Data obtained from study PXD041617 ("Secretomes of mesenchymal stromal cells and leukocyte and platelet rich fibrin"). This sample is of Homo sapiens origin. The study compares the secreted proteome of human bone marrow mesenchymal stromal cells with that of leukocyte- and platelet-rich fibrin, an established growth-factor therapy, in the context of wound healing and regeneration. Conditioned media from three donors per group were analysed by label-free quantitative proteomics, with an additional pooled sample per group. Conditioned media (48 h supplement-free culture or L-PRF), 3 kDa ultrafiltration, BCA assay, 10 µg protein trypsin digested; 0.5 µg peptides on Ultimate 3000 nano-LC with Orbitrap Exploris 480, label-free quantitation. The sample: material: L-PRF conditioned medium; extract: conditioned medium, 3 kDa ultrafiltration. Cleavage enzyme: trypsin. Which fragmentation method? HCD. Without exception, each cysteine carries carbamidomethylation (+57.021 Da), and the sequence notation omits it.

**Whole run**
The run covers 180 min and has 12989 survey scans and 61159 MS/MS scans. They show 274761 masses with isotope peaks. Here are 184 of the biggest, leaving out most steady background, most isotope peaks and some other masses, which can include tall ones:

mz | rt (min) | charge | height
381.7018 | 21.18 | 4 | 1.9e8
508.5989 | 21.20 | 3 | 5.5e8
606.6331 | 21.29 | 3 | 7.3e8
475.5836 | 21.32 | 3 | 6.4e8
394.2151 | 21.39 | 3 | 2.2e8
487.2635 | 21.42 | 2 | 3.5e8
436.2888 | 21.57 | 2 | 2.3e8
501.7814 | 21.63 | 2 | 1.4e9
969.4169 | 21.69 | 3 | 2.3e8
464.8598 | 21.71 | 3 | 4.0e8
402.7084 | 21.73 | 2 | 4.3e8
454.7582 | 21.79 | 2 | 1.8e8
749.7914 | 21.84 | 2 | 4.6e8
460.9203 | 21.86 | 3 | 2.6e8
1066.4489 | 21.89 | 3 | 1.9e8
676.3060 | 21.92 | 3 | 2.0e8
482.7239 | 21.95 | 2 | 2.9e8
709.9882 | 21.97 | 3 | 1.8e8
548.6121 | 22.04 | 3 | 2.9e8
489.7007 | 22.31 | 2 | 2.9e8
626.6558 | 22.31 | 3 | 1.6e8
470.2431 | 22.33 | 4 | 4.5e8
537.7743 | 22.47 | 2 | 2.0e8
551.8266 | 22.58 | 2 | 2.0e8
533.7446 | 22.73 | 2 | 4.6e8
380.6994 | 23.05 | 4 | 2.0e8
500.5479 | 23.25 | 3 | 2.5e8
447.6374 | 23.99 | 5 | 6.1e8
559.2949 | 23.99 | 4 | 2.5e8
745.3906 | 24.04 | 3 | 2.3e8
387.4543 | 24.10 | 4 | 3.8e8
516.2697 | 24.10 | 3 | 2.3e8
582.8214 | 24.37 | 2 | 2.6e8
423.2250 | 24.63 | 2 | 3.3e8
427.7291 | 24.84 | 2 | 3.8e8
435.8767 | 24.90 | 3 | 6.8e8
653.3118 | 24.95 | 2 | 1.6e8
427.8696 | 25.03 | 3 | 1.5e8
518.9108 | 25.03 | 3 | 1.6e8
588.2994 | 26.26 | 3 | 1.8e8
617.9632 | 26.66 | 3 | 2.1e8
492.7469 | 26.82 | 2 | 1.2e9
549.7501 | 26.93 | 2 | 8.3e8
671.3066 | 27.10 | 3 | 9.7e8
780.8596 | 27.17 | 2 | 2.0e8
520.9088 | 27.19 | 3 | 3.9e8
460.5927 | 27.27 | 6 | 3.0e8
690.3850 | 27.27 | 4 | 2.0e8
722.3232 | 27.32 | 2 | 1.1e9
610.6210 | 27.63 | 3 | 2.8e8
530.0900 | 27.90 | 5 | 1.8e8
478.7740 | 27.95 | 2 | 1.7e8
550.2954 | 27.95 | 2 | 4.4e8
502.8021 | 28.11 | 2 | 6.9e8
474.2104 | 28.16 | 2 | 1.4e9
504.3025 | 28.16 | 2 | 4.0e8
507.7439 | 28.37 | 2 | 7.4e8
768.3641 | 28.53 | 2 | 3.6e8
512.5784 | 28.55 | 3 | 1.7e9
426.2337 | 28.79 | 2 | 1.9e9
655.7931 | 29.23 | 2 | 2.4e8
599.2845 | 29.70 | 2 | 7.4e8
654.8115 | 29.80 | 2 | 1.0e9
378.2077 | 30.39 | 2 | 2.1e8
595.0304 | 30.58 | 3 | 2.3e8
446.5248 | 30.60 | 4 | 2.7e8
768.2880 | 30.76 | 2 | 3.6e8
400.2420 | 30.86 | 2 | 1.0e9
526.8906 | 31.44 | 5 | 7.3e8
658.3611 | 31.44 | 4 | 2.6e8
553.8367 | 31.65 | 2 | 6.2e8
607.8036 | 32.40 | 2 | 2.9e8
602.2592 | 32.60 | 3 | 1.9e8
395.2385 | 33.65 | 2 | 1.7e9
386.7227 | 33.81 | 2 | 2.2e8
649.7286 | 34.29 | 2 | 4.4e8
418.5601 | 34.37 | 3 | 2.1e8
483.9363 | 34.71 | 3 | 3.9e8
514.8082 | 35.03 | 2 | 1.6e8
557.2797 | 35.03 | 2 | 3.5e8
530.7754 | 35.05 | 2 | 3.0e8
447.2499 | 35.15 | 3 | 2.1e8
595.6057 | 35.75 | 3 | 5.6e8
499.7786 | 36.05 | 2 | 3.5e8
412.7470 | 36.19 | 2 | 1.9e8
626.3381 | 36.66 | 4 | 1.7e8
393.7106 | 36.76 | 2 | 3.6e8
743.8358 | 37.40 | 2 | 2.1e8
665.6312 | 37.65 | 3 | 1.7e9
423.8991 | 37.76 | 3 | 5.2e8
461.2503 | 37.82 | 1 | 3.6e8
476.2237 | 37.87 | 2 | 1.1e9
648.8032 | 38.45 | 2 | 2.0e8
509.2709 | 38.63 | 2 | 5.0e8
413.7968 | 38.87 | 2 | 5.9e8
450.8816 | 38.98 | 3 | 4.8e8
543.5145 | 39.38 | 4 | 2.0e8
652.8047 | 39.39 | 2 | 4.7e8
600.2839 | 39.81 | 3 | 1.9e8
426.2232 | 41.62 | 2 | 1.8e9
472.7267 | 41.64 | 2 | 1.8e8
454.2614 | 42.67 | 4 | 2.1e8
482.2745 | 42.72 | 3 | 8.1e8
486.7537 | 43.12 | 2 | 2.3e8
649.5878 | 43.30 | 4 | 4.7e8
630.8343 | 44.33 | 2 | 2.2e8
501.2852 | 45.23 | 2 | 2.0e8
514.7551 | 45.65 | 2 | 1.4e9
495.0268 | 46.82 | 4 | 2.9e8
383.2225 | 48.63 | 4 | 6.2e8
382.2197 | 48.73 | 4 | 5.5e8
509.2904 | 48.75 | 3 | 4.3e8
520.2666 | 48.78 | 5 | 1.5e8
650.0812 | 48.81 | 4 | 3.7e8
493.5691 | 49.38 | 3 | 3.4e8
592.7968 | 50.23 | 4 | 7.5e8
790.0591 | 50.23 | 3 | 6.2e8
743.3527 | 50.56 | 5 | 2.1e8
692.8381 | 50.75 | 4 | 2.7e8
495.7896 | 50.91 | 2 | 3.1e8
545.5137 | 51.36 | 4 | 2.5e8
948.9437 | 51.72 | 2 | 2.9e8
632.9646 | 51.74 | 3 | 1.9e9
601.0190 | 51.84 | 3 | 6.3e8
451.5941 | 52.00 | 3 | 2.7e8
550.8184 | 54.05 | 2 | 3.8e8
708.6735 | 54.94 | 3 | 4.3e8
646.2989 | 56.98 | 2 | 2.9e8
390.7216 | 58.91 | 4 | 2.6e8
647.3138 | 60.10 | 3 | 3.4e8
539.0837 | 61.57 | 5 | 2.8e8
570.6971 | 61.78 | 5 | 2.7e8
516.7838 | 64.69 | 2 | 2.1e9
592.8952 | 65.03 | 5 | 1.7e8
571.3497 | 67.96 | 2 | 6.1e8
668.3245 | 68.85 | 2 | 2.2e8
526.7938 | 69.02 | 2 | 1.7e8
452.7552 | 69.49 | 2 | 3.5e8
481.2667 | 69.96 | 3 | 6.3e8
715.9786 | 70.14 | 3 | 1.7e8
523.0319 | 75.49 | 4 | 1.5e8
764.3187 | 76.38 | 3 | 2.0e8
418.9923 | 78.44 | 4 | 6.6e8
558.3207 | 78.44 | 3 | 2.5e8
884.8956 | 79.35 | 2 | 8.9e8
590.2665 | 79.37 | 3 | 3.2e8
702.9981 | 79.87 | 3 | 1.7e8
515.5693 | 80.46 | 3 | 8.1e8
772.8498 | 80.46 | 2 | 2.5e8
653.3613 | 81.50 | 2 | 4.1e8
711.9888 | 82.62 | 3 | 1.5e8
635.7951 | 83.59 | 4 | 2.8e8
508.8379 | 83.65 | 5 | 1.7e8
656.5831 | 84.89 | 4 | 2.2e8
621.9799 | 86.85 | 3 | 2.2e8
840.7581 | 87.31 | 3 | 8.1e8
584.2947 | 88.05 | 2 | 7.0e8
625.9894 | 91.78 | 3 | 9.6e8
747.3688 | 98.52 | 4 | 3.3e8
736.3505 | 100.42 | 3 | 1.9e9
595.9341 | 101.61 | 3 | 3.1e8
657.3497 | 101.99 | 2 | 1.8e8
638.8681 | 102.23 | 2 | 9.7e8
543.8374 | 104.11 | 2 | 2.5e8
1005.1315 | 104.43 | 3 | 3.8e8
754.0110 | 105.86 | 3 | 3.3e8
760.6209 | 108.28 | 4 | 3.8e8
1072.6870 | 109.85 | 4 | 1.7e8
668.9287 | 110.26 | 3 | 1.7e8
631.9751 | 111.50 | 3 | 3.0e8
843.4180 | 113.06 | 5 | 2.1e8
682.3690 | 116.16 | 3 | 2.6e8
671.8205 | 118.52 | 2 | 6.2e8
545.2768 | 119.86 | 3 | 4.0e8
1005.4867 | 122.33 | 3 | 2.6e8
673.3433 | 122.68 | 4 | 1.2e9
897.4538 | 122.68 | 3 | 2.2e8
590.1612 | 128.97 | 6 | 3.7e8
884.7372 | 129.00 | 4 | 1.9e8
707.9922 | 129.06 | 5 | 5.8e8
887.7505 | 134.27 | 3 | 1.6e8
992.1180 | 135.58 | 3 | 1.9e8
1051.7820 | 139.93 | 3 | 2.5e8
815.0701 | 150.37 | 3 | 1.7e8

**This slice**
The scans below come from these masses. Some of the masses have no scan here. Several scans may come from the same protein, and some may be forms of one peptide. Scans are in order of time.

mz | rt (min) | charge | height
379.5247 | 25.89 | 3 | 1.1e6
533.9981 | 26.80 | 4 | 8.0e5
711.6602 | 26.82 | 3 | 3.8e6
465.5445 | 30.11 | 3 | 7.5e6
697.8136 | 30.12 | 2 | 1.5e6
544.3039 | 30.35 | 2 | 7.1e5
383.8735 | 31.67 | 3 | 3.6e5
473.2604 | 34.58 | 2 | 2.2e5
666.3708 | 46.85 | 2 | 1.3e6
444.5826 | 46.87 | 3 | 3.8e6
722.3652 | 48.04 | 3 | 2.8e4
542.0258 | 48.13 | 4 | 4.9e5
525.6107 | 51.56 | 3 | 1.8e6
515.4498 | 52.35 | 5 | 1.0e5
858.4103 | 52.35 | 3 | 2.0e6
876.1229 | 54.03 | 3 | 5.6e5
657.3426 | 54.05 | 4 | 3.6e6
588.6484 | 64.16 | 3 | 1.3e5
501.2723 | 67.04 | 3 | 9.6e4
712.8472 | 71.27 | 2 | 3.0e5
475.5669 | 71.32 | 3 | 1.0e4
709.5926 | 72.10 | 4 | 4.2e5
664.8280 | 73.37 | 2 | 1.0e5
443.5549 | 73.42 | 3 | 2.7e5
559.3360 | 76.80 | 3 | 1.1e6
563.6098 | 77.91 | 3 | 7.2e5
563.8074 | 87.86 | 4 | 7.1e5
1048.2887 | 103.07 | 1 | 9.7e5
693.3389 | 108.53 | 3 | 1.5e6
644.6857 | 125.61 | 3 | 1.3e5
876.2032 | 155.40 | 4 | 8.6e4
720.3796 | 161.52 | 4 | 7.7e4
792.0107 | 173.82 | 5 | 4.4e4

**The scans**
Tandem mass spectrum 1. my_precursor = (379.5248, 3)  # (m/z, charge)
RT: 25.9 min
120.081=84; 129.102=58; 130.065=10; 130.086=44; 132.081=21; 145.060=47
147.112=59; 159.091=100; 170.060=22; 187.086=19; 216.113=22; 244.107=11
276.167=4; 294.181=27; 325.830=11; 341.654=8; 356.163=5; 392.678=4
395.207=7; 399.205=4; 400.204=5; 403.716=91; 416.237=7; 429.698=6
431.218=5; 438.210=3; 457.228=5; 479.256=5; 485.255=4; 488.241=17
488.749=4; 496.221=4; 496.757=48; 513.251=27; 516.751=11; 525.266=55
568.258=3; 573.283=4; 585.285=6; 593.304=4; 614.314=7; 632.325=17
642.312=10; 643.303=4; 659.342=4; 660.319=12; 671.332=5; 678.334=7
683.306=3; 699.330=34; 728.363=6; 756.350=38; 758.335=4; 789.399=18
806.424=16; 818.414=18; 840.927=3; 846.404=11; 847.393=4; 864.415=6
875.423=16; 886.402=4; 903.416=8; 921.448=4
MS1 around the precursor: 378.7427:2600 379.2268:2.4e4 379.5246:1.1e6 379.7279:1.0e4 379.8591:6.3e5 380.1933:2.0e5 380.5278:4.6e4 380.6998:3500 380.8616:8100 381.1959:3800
Candidates: {"SGWGRNANFK": "99%"}
From: Haptoglobin (HP, P00738)
Assigned peaks: {"y1": 147.112, "y2": 294.181, "y4": 479.256, "y5": 593.304, "y7": 806.424, "y7++": 403.716, "y8++": 496.757, "y9++": 525.266, "b2": 145.060, "y1-H2O": 129.102, "y1-NH3": 130.086, "y7-NH3": 789.399, "y7-NH3++": 395.207, "y8-NH3++": 488.241, "y9-NH3++": 516.751, "int(GW-CO)": 216.113, "int(GW)": 244.107, "int(GWGR)": 457.228, "imm(F)": 120.081, "imm(W)": 159.091}

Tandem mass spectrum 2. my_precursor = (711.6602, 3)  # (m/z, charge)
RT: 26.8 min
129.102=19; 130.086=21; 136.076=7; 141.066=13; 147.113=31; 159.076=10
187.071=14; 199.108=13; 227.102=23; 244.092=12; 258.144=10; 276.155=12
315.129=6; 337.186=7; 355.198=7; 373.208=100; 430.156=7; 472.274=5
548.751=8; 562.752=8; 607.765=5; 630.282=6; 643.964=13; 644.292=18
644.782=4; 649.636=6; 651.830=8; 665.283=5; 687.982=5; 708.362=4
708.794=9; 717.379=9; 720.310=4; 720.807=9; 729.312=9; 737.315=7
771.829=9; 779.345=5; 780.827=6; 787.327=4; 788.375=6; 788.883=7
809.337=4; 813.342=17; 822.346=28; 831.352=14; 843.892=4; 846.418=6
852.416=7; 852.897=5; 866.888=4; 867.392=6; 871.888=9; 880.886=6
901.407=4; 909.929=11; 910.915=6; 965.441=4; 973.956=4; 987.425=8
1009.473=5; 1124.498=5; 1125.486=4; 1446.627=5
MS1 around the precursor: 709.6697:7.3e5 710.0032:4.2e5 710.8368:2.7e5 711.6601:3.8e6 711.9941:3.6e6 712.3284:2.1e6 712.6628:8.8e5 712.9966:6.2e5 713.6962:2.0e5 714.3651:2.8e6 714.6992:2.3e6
Candidates: {"ADQDQCIRHYEGSTVPEK": "99%"}
From: Haptoglobin (HP, P00738)
Assigned peaks: {"y1": 147.113, "y2": 276.155, "y3": 373.208, "y4": 472.274, "y7": 717.379, "y8": 846.418, "y9": 1009.473, "y11++": 651.830, "y12++": 708.362, "y13++": 788.375, "y14++": 852.416, "y15++": 909.929, "y16++": 973.956, "y16+++": 649.636, "y17+++": 687.982, "b2": 187.071, "b3": 315.129, "b4": 430.156, "b8": 987.425, "b9": 1124.498, "b9++": 562.752, "b10++": 644.292, "b11++": 708.794, "b12++": 737.315, "b13++": 780.827, "b14++": 831.352, "b15++": 880.886, "y1-H2O": 129.102, "y1-NH3": 130.086, "y2-H2O": 258.144, "y3-H2O": 355.198, "y14-NH3++": 843.892, "y15-NH3++": 901.407, "y16-NH3++": 965.441, "b13-H2O++": 771.829, "b14-H2O++": 822.346, "b15-H2O++": 871.888, "a2": 159.076, "int(PE-CO)": 199.108, "int(PE)": 227.102, "int(DQ)": 244.092, "imm(Y)": 136.076, "y13++ iso1": 788.883}

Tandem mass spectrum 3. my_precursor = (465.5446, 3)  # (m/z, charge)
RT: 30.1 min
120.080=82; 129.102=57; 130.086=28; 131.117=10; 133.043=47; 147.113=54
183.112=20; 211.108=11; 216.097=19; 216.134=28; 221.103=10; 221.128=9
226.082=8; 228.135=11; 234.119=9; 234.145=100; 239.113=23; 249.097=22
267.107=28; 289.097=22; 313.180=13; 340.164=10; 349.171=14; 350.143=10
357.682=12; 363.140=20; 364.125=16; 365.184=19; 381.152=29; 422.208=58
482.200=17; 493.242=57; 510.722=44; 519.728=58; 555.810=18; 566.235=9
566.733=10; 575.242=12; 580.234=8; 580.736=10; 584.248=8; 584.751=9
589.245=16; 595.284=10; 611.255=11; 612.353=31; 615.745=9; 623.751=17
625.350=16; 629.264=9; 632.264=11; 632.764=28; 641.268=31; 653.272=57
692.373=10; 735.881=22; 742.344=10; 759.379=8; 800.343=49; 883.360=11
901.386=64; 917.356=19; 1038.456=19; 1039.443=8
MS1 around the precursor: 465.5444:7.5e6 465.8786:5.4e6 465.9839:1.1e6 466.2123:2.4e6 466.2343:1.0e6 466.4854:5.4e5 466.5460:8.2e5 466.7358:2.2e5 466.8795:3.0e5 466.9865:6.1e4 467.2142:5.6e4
Candidates: {"LNEHTFCAGMSK": "99%"}
From: Haptoglobin (HP, P00738)
Assigned peaks: {"y1": 147.113, "y2": 234.145, "y3": 365.184, "y4": 422.208, "y5": 493.242, "y6": 653.272, "y7": 800.343, "y8": 901.386, "y9": 1038.456, "y9++": 519.728, "y10++": 584.248, "y11++": 641.268, "b2": 228.135, "b5": 595.284, "b6": 742.344, "y1-H2O": 129.102, "y1-NH3": 130.086, "y2-H2O": 216.134, "y9-H2O++": 510.722, "y10-H2O++": 575.242, "y11-H2O++": 632.264, "y11-NH3++": 632.764, "b2-NH3": 211.108, "b11-H2O++": 615.745, "int(HT-H2O)": 221.103, "int(HT)": 239.113, "int(EH-H2O)": 249.097, "int(EH)": 267.107, "int(CAG)": 289.097, "int(NEH-H2O)": 363.140, "int(NEH)": 381.152, "int(NEHT)": 482.200, "imm(F)": 120.080, "imm(C(cam))": 133.043, "y10++ iso1": 584.751}

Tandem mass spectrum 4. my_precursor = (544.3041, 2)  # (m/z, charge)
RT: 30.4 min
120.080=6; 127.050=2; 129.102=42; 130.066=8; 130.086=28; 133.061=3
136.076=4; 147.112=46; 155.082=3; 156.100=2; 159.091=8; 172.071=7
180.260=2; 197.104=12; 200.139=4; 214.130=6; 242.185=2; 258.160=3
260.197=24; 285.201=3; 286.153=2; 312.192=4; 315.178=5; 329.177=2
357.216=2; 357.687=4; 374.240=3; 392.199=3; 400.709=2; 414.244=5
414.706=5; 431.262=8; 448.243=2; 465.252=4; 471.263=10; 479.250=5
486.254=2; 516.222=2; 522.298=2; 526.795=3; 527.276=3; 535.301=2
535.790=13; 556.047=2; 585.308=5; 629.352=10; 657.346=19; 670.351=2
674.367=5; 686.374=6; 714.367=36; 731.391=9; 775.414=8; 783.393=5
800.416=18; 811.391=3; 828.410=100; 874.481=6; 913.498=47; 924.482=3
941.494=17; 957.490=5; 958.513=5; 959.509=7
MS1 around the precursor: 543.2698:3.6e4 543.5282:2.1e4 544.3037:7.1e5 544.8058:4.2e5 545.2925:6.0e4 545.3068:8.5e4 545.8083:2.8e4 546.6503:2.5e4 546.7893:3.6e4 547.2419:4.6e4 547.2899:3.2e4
Candidates: {"GRVTGWGNLK": "99%"}
From: Prothrombin (F2, P00734)
Assigned peaks: {"y1": 147.112, "y2": 260.197, "y3": 374.240, "y4": 431.262, "y6": 674.367, "y7": 775.414, "y8": 874.481, "b2": 214.130, "b4": 414.244, "b5": 471.263, "b6": 657.346, "b6++": 329.177, "b7": 714.367, "b7++": 357.687, "b8": 828.410, "b8++": 414.706, "b9": 941.494, "y1-H2O": 129.102, "y1-NH3": 130.086, "y2-H2O": 242.185, "y3-NH3": 357.216, "b2-NH3": 197.104, "b8-NH3": 811.391, "a3": 285.201, "a6": 629.352, "a7": 686.374, "a8": 800.416, "a9": 913.498, "precursor-H2O++": 535.301, "precursor-NH3++": 535.790, "int(GN)": 172.071, "imm(W)": 159.091}

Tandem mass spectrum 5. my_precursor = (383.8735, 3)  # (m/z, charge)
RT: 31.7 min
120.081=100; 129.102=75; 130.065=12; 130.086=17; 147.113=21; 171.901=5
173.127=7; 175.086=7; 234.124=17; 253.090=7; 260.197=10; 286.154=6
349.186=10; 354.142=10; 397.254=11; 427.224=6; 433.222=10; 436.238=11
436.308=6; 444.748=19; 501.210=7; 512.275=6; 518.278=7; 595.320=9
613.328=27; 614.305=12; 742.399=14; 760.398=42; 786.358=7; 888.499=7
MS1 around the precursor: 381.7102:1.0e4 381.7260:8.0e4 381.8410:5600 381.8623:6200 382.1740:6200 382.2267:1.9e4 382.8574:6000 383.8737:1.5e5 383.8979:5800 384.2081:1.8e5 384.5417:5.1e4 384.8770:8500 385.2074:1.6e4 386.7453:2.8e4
Candidates: {"NFKFTDHLK": "99%"}
From: Haptoglobin (HP, P00738)
Assigned peaks: {"y1": 147.113, "y2": 260.197, "y3": 397.254, "y4": 512.275, "y5": 613.328, "y6": 760.398, "y7": 888.499, "y7++": 444.748, "y8++": 518.278, "y1-H2O": 129.102, "y1-NH3": 130.086, "y5-H2O": 595.320, "y6-H2O": 742.399, "y7-NH3++": 436.238, "a2": 234.124, "int(DH)": 253.090, "int(FTDH)": 501.210, "imm(F)": 120.081}

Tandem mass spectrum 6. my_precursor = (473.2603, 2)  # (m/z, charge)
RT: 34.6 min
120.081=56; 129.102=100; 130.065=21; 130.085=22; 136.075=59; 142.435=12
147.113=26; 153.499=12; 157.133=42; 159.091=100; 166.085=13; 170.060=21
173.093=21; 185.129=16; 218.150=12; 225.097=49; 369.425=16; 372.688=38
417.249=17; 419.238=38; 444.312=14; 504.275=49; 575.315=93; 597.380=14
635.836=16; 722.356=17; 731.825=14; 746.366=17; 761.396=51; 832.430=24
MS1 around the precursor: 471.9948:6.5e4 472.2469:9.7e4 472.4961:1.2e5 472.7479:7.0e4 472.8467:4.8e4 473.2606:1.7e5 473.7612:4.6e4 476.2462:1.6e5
Candidates: {"LAWASAQAK": "99%"}
From: Prothrombin (F2, P00734)
Assigned peaks: {"y1": 147.113, "y2": 218.150, "y4": 417.249, "y5": 504.275, "y6": 575.315, "y7": 761.396, "y8": 832.430, "b2": 185.129, "y1-H2O": 129.102, "y1-NH3": 130.085, "y7-NH3++": 372.688, "a2": 157.133, "imm(W)": 159.091}

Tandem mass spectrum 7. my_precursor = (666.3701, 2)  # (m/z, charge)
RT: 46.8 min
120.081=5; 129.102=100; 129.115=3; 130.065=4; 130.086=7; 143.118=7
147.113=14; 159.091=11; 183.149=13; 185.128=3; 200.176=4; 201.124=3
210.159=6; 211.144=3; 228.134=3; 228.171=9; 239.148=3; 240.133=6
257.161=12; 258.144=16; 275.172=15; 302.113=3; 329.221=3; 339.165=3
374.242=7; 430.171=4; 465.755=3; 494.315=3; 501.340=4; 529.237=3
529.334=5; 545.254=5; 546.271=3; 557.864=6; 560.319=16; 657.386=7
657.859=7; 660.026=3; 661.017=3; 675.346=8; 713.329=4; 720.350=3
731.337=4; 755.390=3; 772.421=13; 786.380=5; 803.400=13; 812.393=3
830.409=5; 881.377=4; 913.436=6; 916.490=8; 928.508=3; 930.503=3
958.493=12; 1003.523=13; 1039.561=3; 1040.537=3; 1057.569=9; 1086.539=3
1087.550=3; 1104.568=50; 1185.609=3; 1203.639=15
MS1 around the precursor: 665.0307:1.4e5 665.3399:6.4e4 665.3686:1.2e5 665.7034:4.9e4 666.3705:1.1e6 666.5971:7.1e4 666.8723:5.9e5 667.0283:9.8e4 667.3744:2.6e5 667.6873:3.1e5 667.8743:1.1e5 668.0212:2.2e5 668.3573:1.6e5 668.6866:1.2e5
Candidates: {"KVTSIQDWVQK": "99%"}
From: Haptoglobin (HP, P00738)
Assigned peaks: {"y1": 147.113, "y2": 275.172, "y3": 374.242, "y4": 560.319, "y5": 675.346, "y6": 803.400, "y7": 916.490, "y8": 1003.523, "y9": 1104.568, "y10": 1203.639, "b2": 228.171, "b3": 329.221, "b5": 529.334, "b7": 772.421, "b8": 958.493, "b9": 1057.569, "y1-H2O": 129.102, "y1-NH3": 130.086, "y2-H2O": 257.161, "y2-NH3": 258.144, "y6-NH3": 786.380, "y9-NH3": 1087.550, "b2-H2O": 210.159, "b2-NH3": 211.144, "b7-NH3": 755.390, "b9-H2O": 1039.561, "b9-NH3": 1040.537, "a2": 200.176, "a5": 501.340, "a8": 930.503, "precursor-NH3++": 657.859, "int(VT)": 201.124, "int(VQ)": 228.134, "int(DW)": 302.113, "int(QDW)": 430.171, "int(QDWV)": 529.237, "imm(W)": 159.091}

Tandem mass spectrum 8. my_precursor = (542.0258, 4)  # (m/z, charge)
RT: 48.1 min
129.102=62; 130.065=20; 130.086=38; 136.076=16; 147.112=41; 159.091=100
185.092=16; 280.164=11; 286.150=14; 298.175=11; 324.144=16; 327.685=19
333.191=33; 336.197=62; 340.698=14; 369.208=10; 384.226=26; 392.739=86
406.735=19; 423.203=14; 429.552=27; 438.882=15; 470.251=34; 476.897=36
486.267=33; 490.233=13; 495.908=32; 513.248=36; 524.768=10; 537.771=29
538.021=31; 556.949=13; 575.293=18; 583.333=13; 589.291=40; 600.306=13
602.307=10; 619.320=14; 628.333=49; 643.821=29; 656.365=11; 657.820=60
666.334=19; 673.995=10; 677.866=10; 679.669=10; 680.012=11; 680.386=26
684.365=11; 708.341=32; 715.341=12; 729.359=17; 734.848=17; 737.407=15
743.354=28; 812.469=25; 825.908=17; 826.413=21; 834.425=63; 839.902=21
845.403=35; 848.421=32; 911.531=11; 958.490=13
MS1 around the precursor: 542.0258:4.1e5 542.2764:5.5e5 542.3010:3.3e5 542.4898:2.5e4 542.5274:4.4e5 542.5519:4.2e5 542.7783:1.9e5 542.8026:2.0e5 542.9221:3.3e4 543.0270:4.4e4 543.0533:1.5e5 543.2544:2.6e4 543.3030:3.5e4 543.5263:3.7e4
Candidates: {"[Acetyl]-SRLSWGYREHNGPIHWK": "99%"}
From: Carbonic anhydrase 13 (CA13, Q8N1Q1)
Assigned peaks: {"y1": 147.112, "y2": 333.191, "y3": 470.251, "y4": 583.333, "y5": 680.386, "y5++": 340.698, "y6": 737.407, "y6++": 369.208, "b2": 286.150, "b4": 486.267, "b6": 729.359, "b8++": 524.768, "b9++": 589.291, "b10++": 657.820, "b10+++": 438.882, "b11+++": 476.897, "b12++": 743.354, "b12+++": 495.908, "b14++": 848.421, "y1-H2O": 129.102, "y1-NH3": 130.086, "y7-NH3": 834.425, "y10-H2O++": 628.333, "b12-NH3++": 734.848, "b14-NH3++": 839.902, "precursor-NH3++++": 537.771, "int(HW)": 324.144, "imm(Y)": 136.076, "imm(W)": 159.091, "precursor-NH3++++ iso1": 538.021}

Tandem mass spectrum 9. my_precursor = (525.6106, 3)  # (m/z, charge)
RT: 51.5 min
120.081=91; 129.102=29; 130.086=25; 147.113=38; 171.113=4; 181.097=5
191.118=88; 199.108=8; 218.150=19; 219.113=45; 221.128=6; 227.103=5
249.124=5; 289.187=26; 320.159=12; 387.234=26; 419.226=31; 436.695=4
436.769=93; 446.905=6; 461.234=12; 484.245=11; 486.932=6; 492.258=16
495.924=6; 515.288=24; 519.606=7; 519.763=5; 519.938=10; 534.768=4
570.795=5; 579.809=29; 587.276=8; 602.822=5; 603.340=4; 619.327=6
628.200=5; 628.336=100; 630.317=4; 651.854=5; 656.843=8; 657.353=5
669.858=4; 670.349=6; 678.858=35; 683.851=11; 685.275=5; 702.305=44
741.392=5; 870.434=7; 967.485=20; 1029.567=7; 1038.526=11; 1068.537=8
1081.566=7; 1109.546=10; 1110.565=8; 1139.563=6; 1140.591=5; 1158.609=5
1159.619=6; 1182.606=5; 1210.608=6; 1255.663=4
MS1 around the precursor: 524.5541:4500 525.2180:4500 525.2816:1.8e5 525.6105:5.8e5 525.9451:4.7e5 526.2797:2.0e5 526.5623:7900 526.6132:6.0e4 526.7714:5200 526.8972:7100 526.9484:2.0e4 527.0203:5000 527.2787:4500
Candidates: {"AFTPEGERLIGDAAK": "99%"}
From: Endoplasmic reticulum chaperone BiP (HSPA5, P11021)
Assigned peaks: {"y1": 147.113, "y2": 218.150, "y3": 289.187, "y5": 461.234, "y10": 1029.567, "y10++": 515.288, "y11": 1158.609, "y11++": 579.809, "y12": 1255.663, "y12++": 628.336, "y12+++": 419.226, "y13++": 678.858, "b2": 219.113, "b3": 320.159, "y1-H2O": 129.102, "y1-NH3": 130.086, "y11-H2O": 1140.591, "y12-H2O++": 619.327, "y13-H2O++": 669.858, "a2": 191.118, "precursor-H2O+++": 519.606, "precursor-NH3+++": 519.938, "int(IG)": 171.113, "int(TP-H2O)": 181.097, "int(TP)": 199.108, "int(FT-CO)": 221.128, "int(PE)": 227.103, "int(FT)": 249.124, "imm(F)": 120.081, "y11 iso1": 1159.619}

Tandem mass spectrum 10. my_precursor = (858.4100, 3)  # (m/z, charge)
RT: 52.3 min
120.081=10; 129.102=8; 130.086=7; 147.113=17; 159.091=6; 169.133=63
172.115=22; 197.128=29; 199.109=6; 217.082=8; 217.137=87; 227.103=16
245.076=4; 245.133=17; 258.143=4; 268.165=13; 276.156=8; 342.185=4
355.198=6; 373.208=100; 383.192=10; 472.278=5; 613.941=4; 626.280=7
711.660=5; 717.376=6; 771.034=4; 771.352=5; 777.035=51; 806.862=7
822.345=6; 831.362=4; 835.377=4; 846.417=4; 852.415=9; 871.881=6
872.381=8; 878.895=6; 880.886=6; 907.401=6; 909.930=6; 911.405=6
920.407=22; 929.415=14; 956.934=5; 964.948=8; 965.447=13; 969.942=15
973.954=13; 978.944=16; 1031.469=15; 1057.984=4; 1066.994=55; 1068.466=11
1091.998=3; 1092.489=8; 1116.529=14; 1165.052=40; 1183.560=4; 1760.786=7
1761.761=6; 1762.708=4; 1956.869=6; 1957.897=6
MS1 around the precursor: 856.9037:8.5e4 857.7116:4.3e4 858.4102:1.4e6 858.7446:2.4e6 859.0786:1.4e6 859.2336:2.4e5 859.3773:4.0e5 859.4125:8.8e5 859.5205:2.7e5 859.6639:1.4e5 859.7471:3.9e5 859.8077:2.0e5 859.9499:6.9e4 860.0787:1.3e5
Relative to scan 2, the neutral mass is about 440.25 Da heavier. Shared peaks include that scan's y2, y3, y4, y7, y8, y14++, y15++ and y16++.
Candidates: {"MLPVADQDQCIRHYEGSTVPEK": "99%"}
From: Haptoglobin (HP, P00738)
Assigned peaks: {"y1": 147.113, "y2": 276.156, "y3": 373.208, "y4": 472.278, "y7": 717.376, "y8": 846.417, "y14++": 852.415, "y15++": 909.930, "y16++": 973.954, "y17++": 1031.469, "y18++": 1066.994, "y19++": 1116.529, "y20++": 1165.052, "y20+++": 777.035, "b2": 245.133, "b3": 342.185, "y1-H2O": 129.102, "y1-NH3": 130.086, "y2-H2O": 258.143, "y3-H2O": 355.198, "y16-H2O++": 964.948, "y16-NH3++": 965.447, "y18-H2O++": 1057.984, "b15-NH3++": 920.407, "b19-H2O++": 1091.998, "b19-NH3++": 1092.489, "a2": 217.137, "int(PV-CO)": 169.133, "int(PV)": 197.128, "int(PE-CO)": 199.109, "int(PE)": 227.103, "int(PVA)": 268.165, "int(PVAD)": 383.192, "int(PVADQD)": 626.280}

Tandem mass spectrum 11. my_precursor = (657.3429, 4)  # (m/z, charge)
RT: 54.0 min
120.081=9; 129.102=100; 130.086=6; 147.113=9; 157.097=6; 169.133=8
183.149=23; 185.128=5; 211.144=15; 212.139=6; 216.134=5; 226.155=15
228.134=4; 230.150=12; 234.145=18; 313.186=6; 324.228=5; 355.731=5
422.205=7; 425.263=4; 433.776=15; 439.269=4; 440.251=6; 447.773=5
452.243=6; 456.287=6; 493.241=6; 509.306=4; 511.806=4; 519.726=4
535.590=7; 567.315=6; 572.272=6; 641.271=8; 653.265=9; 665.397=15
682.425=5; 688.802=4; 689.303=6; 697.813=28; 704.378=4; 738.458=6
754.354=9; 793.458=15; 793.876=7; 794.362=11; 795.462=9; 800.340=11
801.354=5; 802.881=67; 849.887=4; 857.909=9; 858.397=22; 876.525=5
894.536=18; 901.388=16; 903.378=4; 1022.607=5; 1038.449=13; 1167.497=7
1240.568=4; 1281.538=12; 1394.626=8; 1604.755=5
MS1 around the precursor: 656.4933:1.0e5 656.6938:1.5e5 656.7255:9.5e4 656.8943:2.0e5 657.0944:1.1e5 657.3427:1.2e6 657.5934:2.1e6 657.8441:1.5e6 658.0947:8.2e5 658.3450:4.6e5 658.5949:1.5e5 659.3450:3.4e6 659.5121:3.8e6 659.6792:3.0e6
Against scan 3, the neutral mass is about 1231.73 Da heavier. Shared peaks include scan 3's y4, y5, y6, y7, y8, y9, y9++ and y11++.
Candidates: {"KTPKSPVGVQPILNEHTFCAGMSK": "99%"}
From: Haptoglobin (HP, P00738)
Assigned peaks: {"y1": 147.113, "y2": 234.145, "y4": 422.205, "y5": 493.241, "y6": 653.265, "y7": 800.340, "y8": 901.388, "y9": 1038.449, "y9++": 519.726, "y10": 1167.497, "y11": 1281.538, "y11++": 641.271, "y12": 1394.626, "y12++": 697.813, "y13++": 754.354, "y14": 1604.755, "y14++": 802.881, "y14+++": 535.590, "b2": 230.150, "b7": 738.458, "b8": 795.462, "b9": 894.536, "b9++": 447.773, "b10": 1022.607, "b10++": 511.806, "y1-H2O": 129.102, "y1-NH3": 130.086, "y2-H2O": 216.134, "y12-H2O++": 688.802, "y12-NH3++": 689.303, "y14-H2O++": 793.876, "y14-NH3++": 794.362, "y15-H2O++": 857.909, "y15-NH3++": 858.397, "b2-H2O": 212.139, "b9-H2O": 876.525, "b9-NH3++": 439.269, "int(VG)": 157.097, "int(PI-CO)": 183.149, "int(PI)": 211.144, "int(PK)": 226.155, "int(VQ)": 228.134, "int(PKS)": 313.186, "int(PIL)": 324.228, "int(PKSPV)": 509.306, "int(PILNE)": 567.315, "imm(F)": 120.081}

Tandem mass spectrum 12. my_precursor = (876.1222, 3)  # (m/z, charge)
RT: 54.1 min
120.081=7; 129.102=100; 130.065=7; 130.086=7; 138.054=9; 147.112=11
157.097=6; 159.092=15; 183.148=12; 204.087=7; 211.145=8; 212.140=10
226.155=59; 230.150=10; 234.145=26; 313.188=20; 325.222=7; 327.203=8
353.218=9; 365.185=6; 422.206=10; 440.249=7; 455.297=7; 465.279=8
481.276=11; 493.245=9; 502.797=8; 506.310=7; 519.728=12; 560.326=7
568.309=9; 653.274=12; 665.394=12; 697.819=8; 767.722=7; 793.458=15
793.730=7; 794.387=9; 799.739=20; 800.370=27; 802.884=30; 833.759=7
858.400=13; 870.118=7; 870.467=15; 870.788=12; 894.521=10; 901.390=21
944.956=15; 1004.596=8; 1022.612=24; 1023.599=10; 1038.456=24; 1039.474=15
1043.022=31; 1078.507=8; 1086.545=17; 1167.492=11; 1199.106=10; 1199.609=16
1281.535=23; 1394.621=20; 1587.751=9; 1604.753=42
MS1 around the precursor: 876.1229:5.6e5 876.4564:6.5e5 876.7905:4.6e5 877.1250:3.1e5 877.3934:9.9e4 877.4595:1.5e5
The same neutral mass as scan 11, in a different charge state and at about the same time. The peaks in common include scan 11's y9, y9++, y10, y11, y12, y12++, y14 and y14++.
Candidates: {"KTPKSPVGVQPILNEHTFCAGMSK": "99%"}
From: Haptoglobin (HP, P00738)
Assigned peaks: {"y1": 147.112, "y2": 234.145, "y3": 365.185, "y4": 422.206, "y5": 493.245, "y6": 653.274, "y8": 901.390, "y9": 1038.456, "y9++": 519.728, "y10": 1167.492, "y11": 1281.535, "y12": 1394.621, "y12++": 697.819, "y14": 1604.753, "y14++": 802.884, "y17++": 944.956, "y19++": 1043.022, "y20++": 1086.545, "y22++": 1199.106, "y22+++": 799.739, "b2": 230.150, "b3": 327.203, "b4": 455.297, "b11++": 560.326, "y1-H2O": 129.102, "y1-NH3": 130.086, "y15-NH3++": 858.400, "b2-H2O": 212.140, "b10-H2O": 1004.596, "b10-H2O++": 502.797, "precursor-H2O+++": 870.118, "int(VG)": 157.097, "int(PI-CO)": 183.148, "int(PI)": 211.145, "int(PK)": 226.155, "int(PKS)": 313.188, "int(PVGV)": 353.218, "int(PVGVQ)": 481.276, "imm(F)": 120.081, "y22++ iso1": 1199.609}

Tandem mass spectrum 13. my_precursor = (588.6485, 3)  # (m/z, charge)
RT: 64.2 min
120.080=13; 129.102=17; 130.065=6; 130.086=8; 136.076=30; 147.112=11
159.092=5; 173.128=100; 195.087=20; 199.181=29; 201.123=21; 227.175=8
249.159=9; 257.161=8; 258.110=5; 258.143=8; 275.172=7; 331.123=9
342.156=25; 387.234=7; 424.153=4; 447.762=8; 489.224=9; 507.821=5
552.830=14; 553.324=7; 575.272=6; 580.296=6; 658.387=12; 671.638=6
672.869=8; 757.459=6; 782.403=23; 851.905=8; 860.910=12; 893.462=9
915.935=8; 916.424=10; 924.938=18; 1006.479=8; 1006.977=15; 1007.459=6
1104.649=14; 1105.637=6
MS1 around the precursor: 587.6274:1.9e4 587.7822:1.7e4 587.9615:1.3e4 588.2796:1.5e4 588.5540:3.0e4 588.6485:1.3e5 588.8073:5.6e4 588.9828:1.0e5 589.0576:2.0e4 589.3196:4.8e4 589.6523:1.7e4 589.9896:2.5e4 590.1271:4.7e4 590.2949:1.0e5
Candidates: {"SLSDQEPLHVAQALQK": "90%"}
From: Plasminogen activator inhibitor 1 (SERPINE1, P05121)
Assigned peaks: {"y1": 147.112, "y2": 275.172, "y6": 658.387, "y7": 757.459, "y8++": 447.762, "y10": 1104.649, "y10++": 552.830, "y14++": 782.403, "b2": 201.123, "y1-H2O": 129.102, "y1-NH3": 130.086, "y2-H2O": 257.161, "y2-NH3": 258.143, "y12-NH3++": 672.869, "b11-H2O++": 580.296, "a2": 173.128, "int(QE)": 258.110, "int(SDQ)": 331.123}

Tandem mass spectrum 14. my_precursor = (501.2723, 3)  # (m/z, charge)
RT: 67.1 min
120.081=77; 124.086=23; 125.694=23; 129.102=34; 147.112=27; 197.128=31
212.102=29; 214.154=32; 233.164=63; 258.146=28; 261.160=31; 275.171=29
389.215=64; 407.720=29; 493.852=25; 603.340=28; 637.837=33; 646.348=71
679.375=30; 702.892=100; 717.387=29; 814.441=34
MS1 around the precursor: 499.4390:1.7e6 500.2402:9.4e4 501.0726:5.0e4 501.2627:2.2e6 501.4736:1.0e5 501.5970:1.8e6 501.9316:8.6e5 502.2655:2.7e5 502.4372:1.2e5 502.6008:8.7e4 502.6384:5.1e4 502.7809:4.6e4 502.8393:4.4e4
Candidates: {"FLQIGEPNSQLQK": "99%"}
From: Carbonic anhydrase 13 (CA13, Q8N1Q1)
Assigned peaks: {"y1": 147.112, "y2": 275.171, "y5": 603.340, "y6": 717.387, "y7": 814.441, "y7++": 407.720, "b2": 261.160, "b3": 389.215, "y1-H2O": 129.102, "y2-NH3": 258.146, "a2": 233.164, "int(PN)": 212.102, "imm(F)": 120.081}

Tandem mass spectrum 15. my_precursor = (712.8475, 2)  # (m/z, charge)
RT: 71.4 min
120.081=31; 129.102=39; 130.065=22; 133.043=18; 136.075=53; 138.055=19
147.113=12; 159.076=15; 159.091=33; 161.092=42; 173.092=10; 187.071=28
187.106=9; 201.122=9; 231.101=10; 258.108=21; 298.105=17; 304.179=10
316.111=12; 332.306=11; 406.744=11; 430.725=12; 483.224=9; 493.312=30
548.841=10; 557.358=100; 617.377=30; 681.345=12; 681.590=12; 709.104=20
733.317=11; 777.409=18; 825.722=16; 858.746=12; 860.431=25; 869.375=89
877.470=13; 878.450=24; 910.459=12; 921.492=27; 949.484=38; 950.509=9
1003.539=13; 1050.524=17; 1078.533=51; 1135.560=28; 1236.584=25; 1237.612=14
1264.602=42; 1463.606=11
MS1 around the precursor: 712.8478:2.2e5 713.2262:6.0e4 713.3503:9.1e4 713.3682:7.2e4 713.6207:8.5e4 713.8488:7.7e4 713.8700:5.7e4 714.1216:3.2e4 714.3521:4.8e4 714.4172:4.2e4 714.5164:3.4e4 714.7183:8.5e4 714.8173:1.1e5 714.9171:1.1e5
Candidates: {"FRSLLCTAEGEAA": "99%"}
From: Carbonic anhydrase 13 (CA13, Q8N1Q1)
Assigned peaks: {"y2": 161.092, "b2": 304.179, "b5": 617.377, "b6": 777.409, "b7": 878.450, "b8": 949.484, "b9": 1078.533, "b10": 1135.560, "b11": 1264.602, "b7-H2O++": 430.725, "a8": 921.492, "int(AEG)": 258.108, "imm(F)": 120.081, "imm(C(cam))": 133.043}

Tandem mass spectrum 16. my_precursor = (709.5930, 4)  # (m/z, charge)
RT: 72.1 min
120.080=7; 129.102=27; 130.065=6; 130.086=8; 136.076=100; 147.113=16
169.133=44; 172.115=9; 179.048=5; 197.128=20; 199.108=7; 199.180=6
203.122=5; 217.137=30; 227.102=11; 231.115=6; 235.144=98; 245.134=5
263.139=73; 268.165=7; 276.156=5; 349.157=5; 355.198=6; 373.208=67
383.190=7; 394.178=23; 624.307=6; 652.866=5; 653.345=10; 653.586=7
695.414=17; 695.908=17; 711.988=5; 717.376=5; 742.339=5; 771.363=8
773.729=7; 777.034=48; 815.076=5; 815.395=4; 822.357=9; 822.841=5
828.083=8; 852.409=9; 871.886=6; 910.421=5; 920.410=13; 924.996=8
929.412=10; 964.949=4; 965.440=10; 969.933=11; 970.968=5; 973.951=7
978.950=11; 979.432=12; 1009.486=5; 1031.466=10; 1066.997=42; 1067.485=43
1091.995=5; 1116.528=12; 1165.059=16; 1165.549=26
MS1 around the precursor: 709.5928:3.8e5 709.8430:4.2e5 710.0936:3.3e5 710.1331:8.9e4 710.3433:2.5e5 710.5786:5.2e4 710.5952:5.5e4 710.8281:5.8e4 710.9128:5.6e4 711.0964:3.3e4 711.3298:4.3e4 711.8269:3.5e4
Compared with scan 10, this peptide measures about 262.13 Da heavier. The peaks in common include that scan's y7, y14++, y16++, y17++, y18++, y19++, y20++ and y20+++.
Candidates: {"YVMLPVADQDQCIRHYEGSTVPEK": "99%"}
From: Haptoglobin (HP, P00738)
Assigned peaks: {"y1": 147.113, "y2": 276.156, "y3": 373.208, "y7": 717.376, "y9": 1009.486, "y14++": 852.409, "y16++": 973.951, "y17++": 1031.466, "y18++": 1066.997, "y19++": 1116.528, "y20++": 1165.059, "y20+++": 777.034, "b2": 263.139, "b3": 394.178, "y1-H2O": 129.102, "y1-NH3": 130.086, "y3-H2O": 355.198, "y16-H2O++": 964.949, "y16-NH3++": 965.440, "a2": 235.144, "int(PV-CO)": 169.133, "int(PV)": 197.128, "int(PE-CO)": 199.108, "int(VM-CO)": 203.122, "int(ML-CO)": 217.137, "int(PE)": 227.102, "int(VM)": 231.115, "int(ML)": 245.134, "int(PVA)": 268.165, "int(PVAD)": 383.190, "imm(Y)": 136.076}

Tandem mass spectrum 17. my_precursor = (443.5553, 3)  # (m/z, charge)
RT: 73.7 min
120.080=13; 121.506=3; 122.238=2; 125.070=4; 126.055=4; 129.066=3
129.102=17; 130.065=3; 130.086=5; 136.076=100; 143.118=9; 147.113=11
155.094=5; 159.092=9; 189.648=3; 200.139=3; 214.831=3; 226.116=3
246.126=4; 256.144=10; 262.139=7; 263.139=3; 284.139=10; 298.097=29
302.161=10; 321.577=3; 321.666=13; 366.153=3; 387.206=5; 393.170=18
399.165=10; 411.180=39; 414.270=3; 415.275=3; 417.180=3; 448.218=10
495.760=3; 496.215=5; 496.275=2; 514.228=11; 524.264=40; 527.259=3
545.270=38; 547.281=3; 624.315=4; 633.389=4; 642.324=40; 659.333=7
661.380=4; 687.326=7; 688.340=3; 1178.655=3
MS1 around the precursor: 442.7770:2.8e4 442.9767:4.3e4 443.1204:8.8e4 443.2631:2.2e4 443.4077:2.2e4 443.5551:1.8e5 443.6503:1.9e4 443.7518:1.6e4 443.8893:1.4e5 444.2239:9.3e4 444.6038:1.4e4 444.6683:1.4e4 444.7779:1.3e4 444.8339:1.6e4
Candidates: {"HCLLYPPWDK": "99%"}
From: Prothrombin (F2, P00734)
Assigned peaks: {"y1": 147.113, "y2": 262.139, "y3": 448.218, "y4": 545.270, "y5": 642.324, "y5++": 321.666, "b2": 298.097, "b3": 411.180, "b4": 524.264, "b5": 687.326, "y1-H2O": 129.102, "y1-NH3": 130.086, "y4-H2O": 527.259, "y5-H2O": 624.315, "b3-H2O": 393.170, "a5": 659.333, "int(PW-CO)": 256.144, "int(PW)": 284.139, "int(CLL)": 387.206, "int(PWD)": 399.165, "int(PPWD)": 496.215, "imm(Y)": 136.076, "imm(W)": 159.092}

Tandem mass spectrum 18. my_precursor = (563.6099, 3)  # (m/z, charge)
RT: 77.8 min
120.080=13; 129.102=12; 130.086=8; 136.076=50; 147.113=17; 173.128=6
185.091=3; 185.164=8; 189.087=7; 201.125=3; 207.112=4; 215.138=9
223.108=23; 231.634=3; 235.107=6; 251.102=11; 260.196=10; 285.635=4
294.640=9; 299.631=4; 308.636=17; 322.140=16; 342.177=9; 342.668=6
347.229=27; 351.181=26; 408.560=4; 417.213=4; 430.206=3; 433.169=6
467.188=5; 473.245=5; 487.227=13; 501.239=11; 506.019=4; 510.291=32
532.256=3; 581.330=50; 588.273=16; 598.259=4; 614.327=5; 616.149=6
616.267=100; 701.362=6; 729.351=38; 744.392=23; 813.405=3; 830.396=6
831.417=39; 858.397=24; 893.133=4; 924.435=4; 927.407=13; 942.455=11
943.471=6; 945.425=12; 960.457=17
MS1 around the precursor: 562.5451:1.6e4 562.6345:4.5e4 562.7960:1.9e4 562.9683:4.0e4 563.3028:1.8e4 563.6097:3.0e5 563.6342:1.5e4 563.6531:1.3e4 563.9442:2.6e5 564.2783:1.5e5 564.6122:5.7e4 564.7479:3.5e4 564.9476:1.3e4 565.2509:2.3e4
Candidates: {"DTRNELESYAYSLK": "99%"}
From: Endoplasmic reticulum chaperone BiP (HSPA5, P11021)
Assigned peaks: {"y1": 147.113, "y2": 260.196, "y3": 347.229, "y4": 510.291, "y5": 581.330, "y6": 744.392, "y7": 831.417, "y8": 960.457, "b4": 487.227, "b5": 616.267, "b5++": 308.636, "b6": 729.351, "b7": 858.397, "b8": 945.425, "y1-H2O": 129.102, "y1-NH3": 130.086, "y7-H2O": 813.405, "y8-H2O": 942.455, "b4-H2O++": 235.107, "b5-H2O": 598.259, "b5-H2O++": 299.631, "b8-H2O": 927.407, "a2": 189.087, "a5": 588.273, "a7": 830.396, "int(SY-CO)": 223.108, "int(SY)": 251.102, "int(SYA)": 322.140, "int(TRNE)": 501.239, "imm(Y)": 136.076}

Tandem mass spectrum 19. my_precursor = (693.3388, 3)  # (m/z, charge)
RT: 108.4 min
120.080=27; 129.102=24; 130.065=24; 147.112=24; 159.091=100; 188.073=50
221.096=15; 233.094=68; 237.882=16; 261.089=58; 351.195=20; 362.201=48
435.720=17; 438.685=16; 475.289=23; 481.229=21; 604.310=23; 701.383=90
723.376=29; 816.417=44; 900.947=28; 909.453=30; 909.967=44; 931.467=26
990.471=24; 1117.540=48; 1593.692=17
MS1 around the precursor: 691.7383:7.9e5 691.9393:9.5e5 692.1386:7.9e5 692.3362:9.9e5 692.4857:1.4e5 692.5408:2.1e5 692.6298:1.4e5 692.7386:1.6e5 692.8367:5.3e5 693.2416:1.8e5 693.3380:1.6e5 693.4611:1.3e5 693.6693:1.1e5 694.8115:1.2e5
Candidates: {"MEWWSRLVSSDPEINTK": "99%"}
From: Nuclear migration protein nudC (NUDC, Q9Y266)
Assigned peaks: {"y1": 147.112, "y3": 362.201, "y4": 475.289, "y6": 701.383, "y6++": 351.195, "y7": 816.417, "y9": 990.471, "y13++": 723.376, "y15++": 909.453, "b2": 261.089, "y1-H2O": 129.102, "y15-NH3++": 900.947, "a2": 233.094, "imm(W)": 159.091}

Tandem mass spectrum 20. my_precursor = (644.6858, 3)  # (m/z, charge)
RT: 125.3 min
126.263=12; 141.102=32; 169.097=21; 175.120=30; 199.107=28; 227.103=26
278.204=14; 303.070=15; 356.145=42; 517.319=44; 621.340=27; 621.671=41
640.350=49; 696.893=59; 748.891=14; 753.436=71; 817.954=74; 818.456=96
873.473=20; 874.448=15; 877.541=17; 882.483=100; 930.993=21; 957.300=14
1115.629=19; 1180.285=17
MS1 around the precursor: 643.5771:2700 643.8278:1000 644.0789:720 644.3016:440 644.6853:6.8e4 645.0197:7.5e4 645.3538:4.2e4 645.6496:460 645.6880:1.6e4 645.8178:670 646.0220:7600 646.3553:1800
Candidates: {"APEEIIMDRPFLFVVR": "99%"}
From: Plasminogen activator inhibitor 1 (SERPINE1, P05121)
Assigned peaks: {"y1": 175.120, "y7": 877.541, "y8++": 517.319, "y10++": 640.350, "y11++": 696.893, "y12++": 753.436, "y13++": 817.954, "y14++": 882.483, "y15++": 930.993, "b2": 169.097, "y14-H2O++": 873.473, "a2": 141.102, "int(PE-CO)": 199.107, "int(PE)": 227.103, "int(PEE)": 356.145, "y13++ iso1": 818.456}

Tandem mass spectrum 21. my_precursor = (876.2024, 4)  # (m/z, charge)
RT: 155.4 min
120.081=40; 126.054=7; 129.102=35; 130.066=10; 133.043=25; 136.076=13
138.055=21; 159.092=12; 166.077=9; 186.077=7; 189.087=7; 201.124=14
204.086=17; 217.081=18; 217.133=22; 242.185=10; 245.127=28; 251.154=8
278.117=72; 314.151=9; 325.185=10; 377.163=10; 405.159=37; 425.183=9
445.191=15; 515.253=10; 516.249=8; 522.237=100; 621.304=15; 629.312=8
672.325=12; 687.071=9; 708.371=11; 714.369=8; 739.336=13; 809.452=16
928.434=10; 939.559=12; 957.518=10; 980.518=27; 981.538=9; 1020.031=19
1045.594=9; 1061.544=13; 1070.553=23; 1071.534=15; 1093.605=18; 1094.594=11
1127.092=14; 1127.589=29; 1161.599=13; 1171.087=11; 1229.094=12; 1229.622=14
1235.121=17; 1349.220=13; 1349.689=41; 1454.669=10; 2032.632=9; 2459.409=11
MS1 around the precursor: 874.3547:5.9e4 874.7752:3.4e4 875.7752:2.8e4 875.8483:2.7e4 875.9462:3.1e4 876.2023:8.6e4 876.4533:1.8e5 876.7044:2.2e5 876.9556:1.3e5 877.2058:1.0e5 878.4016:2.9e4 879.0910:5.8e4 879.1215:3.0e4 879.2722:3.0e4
Candidates: {"LKPNLGNGADLPNYRWTQTLSELDLAVPFCV": "90%"}
From: Nuclear migration protein nudC (NUDC, Q9Y266)
Assigned peaks: {"y2": 278.117, "y3": 425.183, "y4": 522.237, "y5": 621.304, "b2": 242.185, "b10": 980.518, "b11": 1093.605, "b18++": 1020.031, "b19++": 1070.553, "b20++": 1127.092, "b22++": 1235.121, "b19-H2O++": 1061.544, "b21-H2O++": 1161.599, "int(PNL)": 325.185, "int(PFC)": 405.159, "int(SELD)": 445.191, "imm(F)": 120.081, "imm(C(cam))": 133.043, "imm(Y)": 136.076, "imm(W)": 159.092, "b20++ iso1": 1127.589}

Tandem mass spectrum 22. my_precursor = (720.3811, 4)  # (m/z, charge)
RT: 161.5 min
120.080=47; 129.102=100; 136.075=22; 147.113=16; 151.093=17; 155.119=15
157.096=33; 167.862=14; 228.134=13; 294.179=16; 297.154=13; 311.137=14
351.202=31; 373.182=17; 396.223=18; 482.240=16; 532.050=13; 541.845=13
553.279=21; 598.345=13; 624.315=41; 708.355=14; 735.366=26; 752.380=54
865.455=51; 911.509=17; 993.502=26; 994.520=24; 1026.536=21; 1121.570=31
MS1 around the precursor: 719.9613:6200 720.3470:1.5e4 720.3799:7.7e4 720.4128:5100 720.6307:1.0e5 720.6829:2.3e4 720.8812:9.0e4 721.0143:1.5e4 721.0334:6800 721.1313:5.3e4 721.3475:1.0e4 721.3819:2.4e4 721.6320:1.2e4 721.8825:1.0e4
Candidates: {"GVASVLAMLQLTTGGETQQQIQAAMGFK": "90%"}
From: Plasminogen activator inhibitor 1 (SERPINE1, P05121)
Assigned peaks: {"y1": 147.113, "y2": 294.179, "y3": 351.202, "y4": 482.240, "y5": 553.279, "y6": 624.315, "y7": 752.380, "y8": 865.455, "y9": 993.502, "y10": 1121.570, "b2": 157.096, "b3": 228.134, "b7": 598.345, "b4-H2O": 297.154, "b5-H2O": 396.223, "a2": 129.102, "imm(F)": 120.080}

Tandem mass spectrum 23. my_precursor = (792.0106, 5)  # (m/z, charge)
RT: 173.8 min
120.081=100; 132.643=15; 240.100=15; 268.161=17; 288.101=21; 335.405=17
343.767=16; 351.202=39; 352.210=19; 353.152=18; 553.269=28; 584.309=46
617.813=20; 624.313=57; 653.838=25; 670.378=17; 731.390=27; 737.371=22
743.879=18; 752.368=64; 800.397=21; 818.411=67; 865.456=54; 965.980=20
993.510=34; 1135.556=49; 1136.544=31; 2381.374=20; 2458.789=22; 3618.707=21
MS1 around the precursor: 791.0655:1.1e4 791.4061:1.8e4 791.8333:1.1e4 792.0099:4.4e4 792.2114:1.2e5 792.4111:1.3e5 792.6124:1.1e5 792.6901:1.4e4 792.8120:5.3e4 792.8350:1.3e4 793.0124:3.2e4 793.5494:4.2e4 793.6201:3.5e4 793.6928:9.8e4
Against scan 22, this peptide measures about 1077.52 Da heavier. The peaks in common include that scan's y3, y5, y6, y7, y8 and y9.
Candidates: {"DRNVVFSPYGVASVLAMLQLTTGGETQQQIQAAMGFK": "90%"}
From: Plasminogen activator inhibitor 1 (SERPINE1, P05121)
Assigned peaks: {"y3": 351.202, "y5": 553.269, "y6": 624.313, "y7": 752.368, "y8": 865.456, "y9": 993.510, "b5": 584.309, "b6": 731.390, "b7": 818.411, "b10": 1135.556, "b11++": 617.813, "b7-H2O": 800.397, "b14-H2O++": 737.371, "imm(F)": 120.081}

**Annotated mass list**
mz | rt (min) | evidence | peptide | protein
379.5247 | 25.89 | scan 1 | SGWGRNANFK | HP
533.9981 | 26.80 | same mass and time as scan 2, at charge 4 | ADQDQCIRHYEGSTVPEK | HP
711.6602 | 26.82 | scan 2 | ADQDQCIRHYEGSTVPEK | HP
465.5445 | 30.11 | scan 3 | LNEHTFCAGMSK | HP
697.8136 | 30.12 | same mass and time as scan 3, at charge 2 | LNEHTFCAGMSK | HP
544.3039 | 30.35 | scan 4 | GRVTGWGNLK | F2
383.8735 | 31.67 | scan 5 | NFKFTDHLK | HP
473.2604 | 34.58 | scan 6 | LAWASAQAK | F2
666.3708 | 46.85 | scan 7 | KVTSIQDWVQK | HP
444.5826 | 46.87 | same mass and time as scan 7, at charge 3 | KVTSIQDWVQK | HP
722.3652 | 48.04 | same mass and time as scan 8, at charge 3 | [Acetyl]-SRLSWGYREHNGPIHWK | CA13
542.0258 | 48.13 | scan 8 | [Acetyl]-SRLSWGYREHNGPIHWK | CA13
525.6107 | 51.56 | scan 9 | AFTPEGERLIGDAAK | HSPA5
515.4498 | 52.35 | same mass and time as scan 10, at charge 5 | MLPVADQDQCIRHYEGSTVPEK | HP
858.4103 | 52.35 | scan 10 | MLPVADQDQCIRHYEGSTVPEK | HP
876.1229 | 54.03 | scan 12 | KTPKSPVGVQPILNEHTFCAGMSK | HP
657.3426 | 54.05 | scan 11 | KTPKSPVGVQPILNEHTFCAGMSK | HP
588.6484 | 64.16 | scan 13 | SLSDQEPLHVAQALQK | SERPINE1
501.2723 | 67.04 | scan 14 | FLQIGEPNSQLQK | CA13
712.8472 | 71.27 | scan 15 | FRSLLCTAEGEAA | CA13
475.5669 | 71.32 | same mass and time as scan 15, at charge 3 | FRSLLCTAEGEAA | CA13
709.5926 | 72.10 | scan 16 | YVMLPVADQDQCIRHYEGSTVPEK | HP
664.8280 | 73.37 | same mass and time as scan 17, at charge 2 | HCLLYPPWDK | F2
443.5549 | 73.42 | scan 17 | HCLLYPPWDK | F2
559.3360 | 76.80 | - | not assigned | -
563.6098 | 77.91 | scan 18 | DTRNELESYAYSLK | HSPA5
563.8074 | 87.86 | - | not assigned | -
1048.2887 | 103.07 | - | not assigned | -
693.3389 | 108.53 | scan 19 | MEWWSRLVSSDPEINTK | NUDC
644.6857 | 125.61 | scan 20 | APEEIIMDRPFLFVVR | SERPINE1
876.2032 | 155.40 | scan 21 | LKPNLGNGADLPNYRWTQTLSELDLAVPFCV | NUDC
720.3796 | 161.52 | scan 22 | GVASVLAMLQLTTGGETQQQIQAAMGFK | SERPINE1
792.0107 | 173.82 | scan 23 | DRNVVFSPYGVASVLAMLQLTTGGETQQQIQAAMGFK | SERPINE1

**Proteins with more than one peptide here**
- Scans 1, 2, 3, 5, 7, 10, 11, 12 and 16: 8 peptides of Haptoglobin (HP, P00738). These scans cover residues 282-345 and 391-401 of its 406 residues.
- Scans 4, 6 and 17: 3 peptides of Prothrombin (F2, P00734). These scans cover residues 235-243, 406-415 and 499-508 of its 622 residues.
- Scans 8, 14 and 15: 3 peptides of Carbonic anhydrase 13 (CA13, Q8N1Q1). These scans cover residues 2-18, 148-160 and 227-239 of its 262 residues.
- Scans 9 and 18: 2 peptides of Endoplasmic reticulum chaperone BiP (HSPA5, P11021). These scans cover residues 67-81 and 560-573 of its 654 residues.
- Scans 13, 20, 22 and 23: 4 peptides of Plasminogen activator inhibitor 1 (SERPINE1, P05121). These scans cover residues 52-88, 331-346 and 371-386 of its 402 residues.
- Scans 19 and 21: 2 peptides of Nuclear migration protein nudC (NUDC, Q9Y266). These scans cover residues 159-189 and 251-267 of its 331 residues.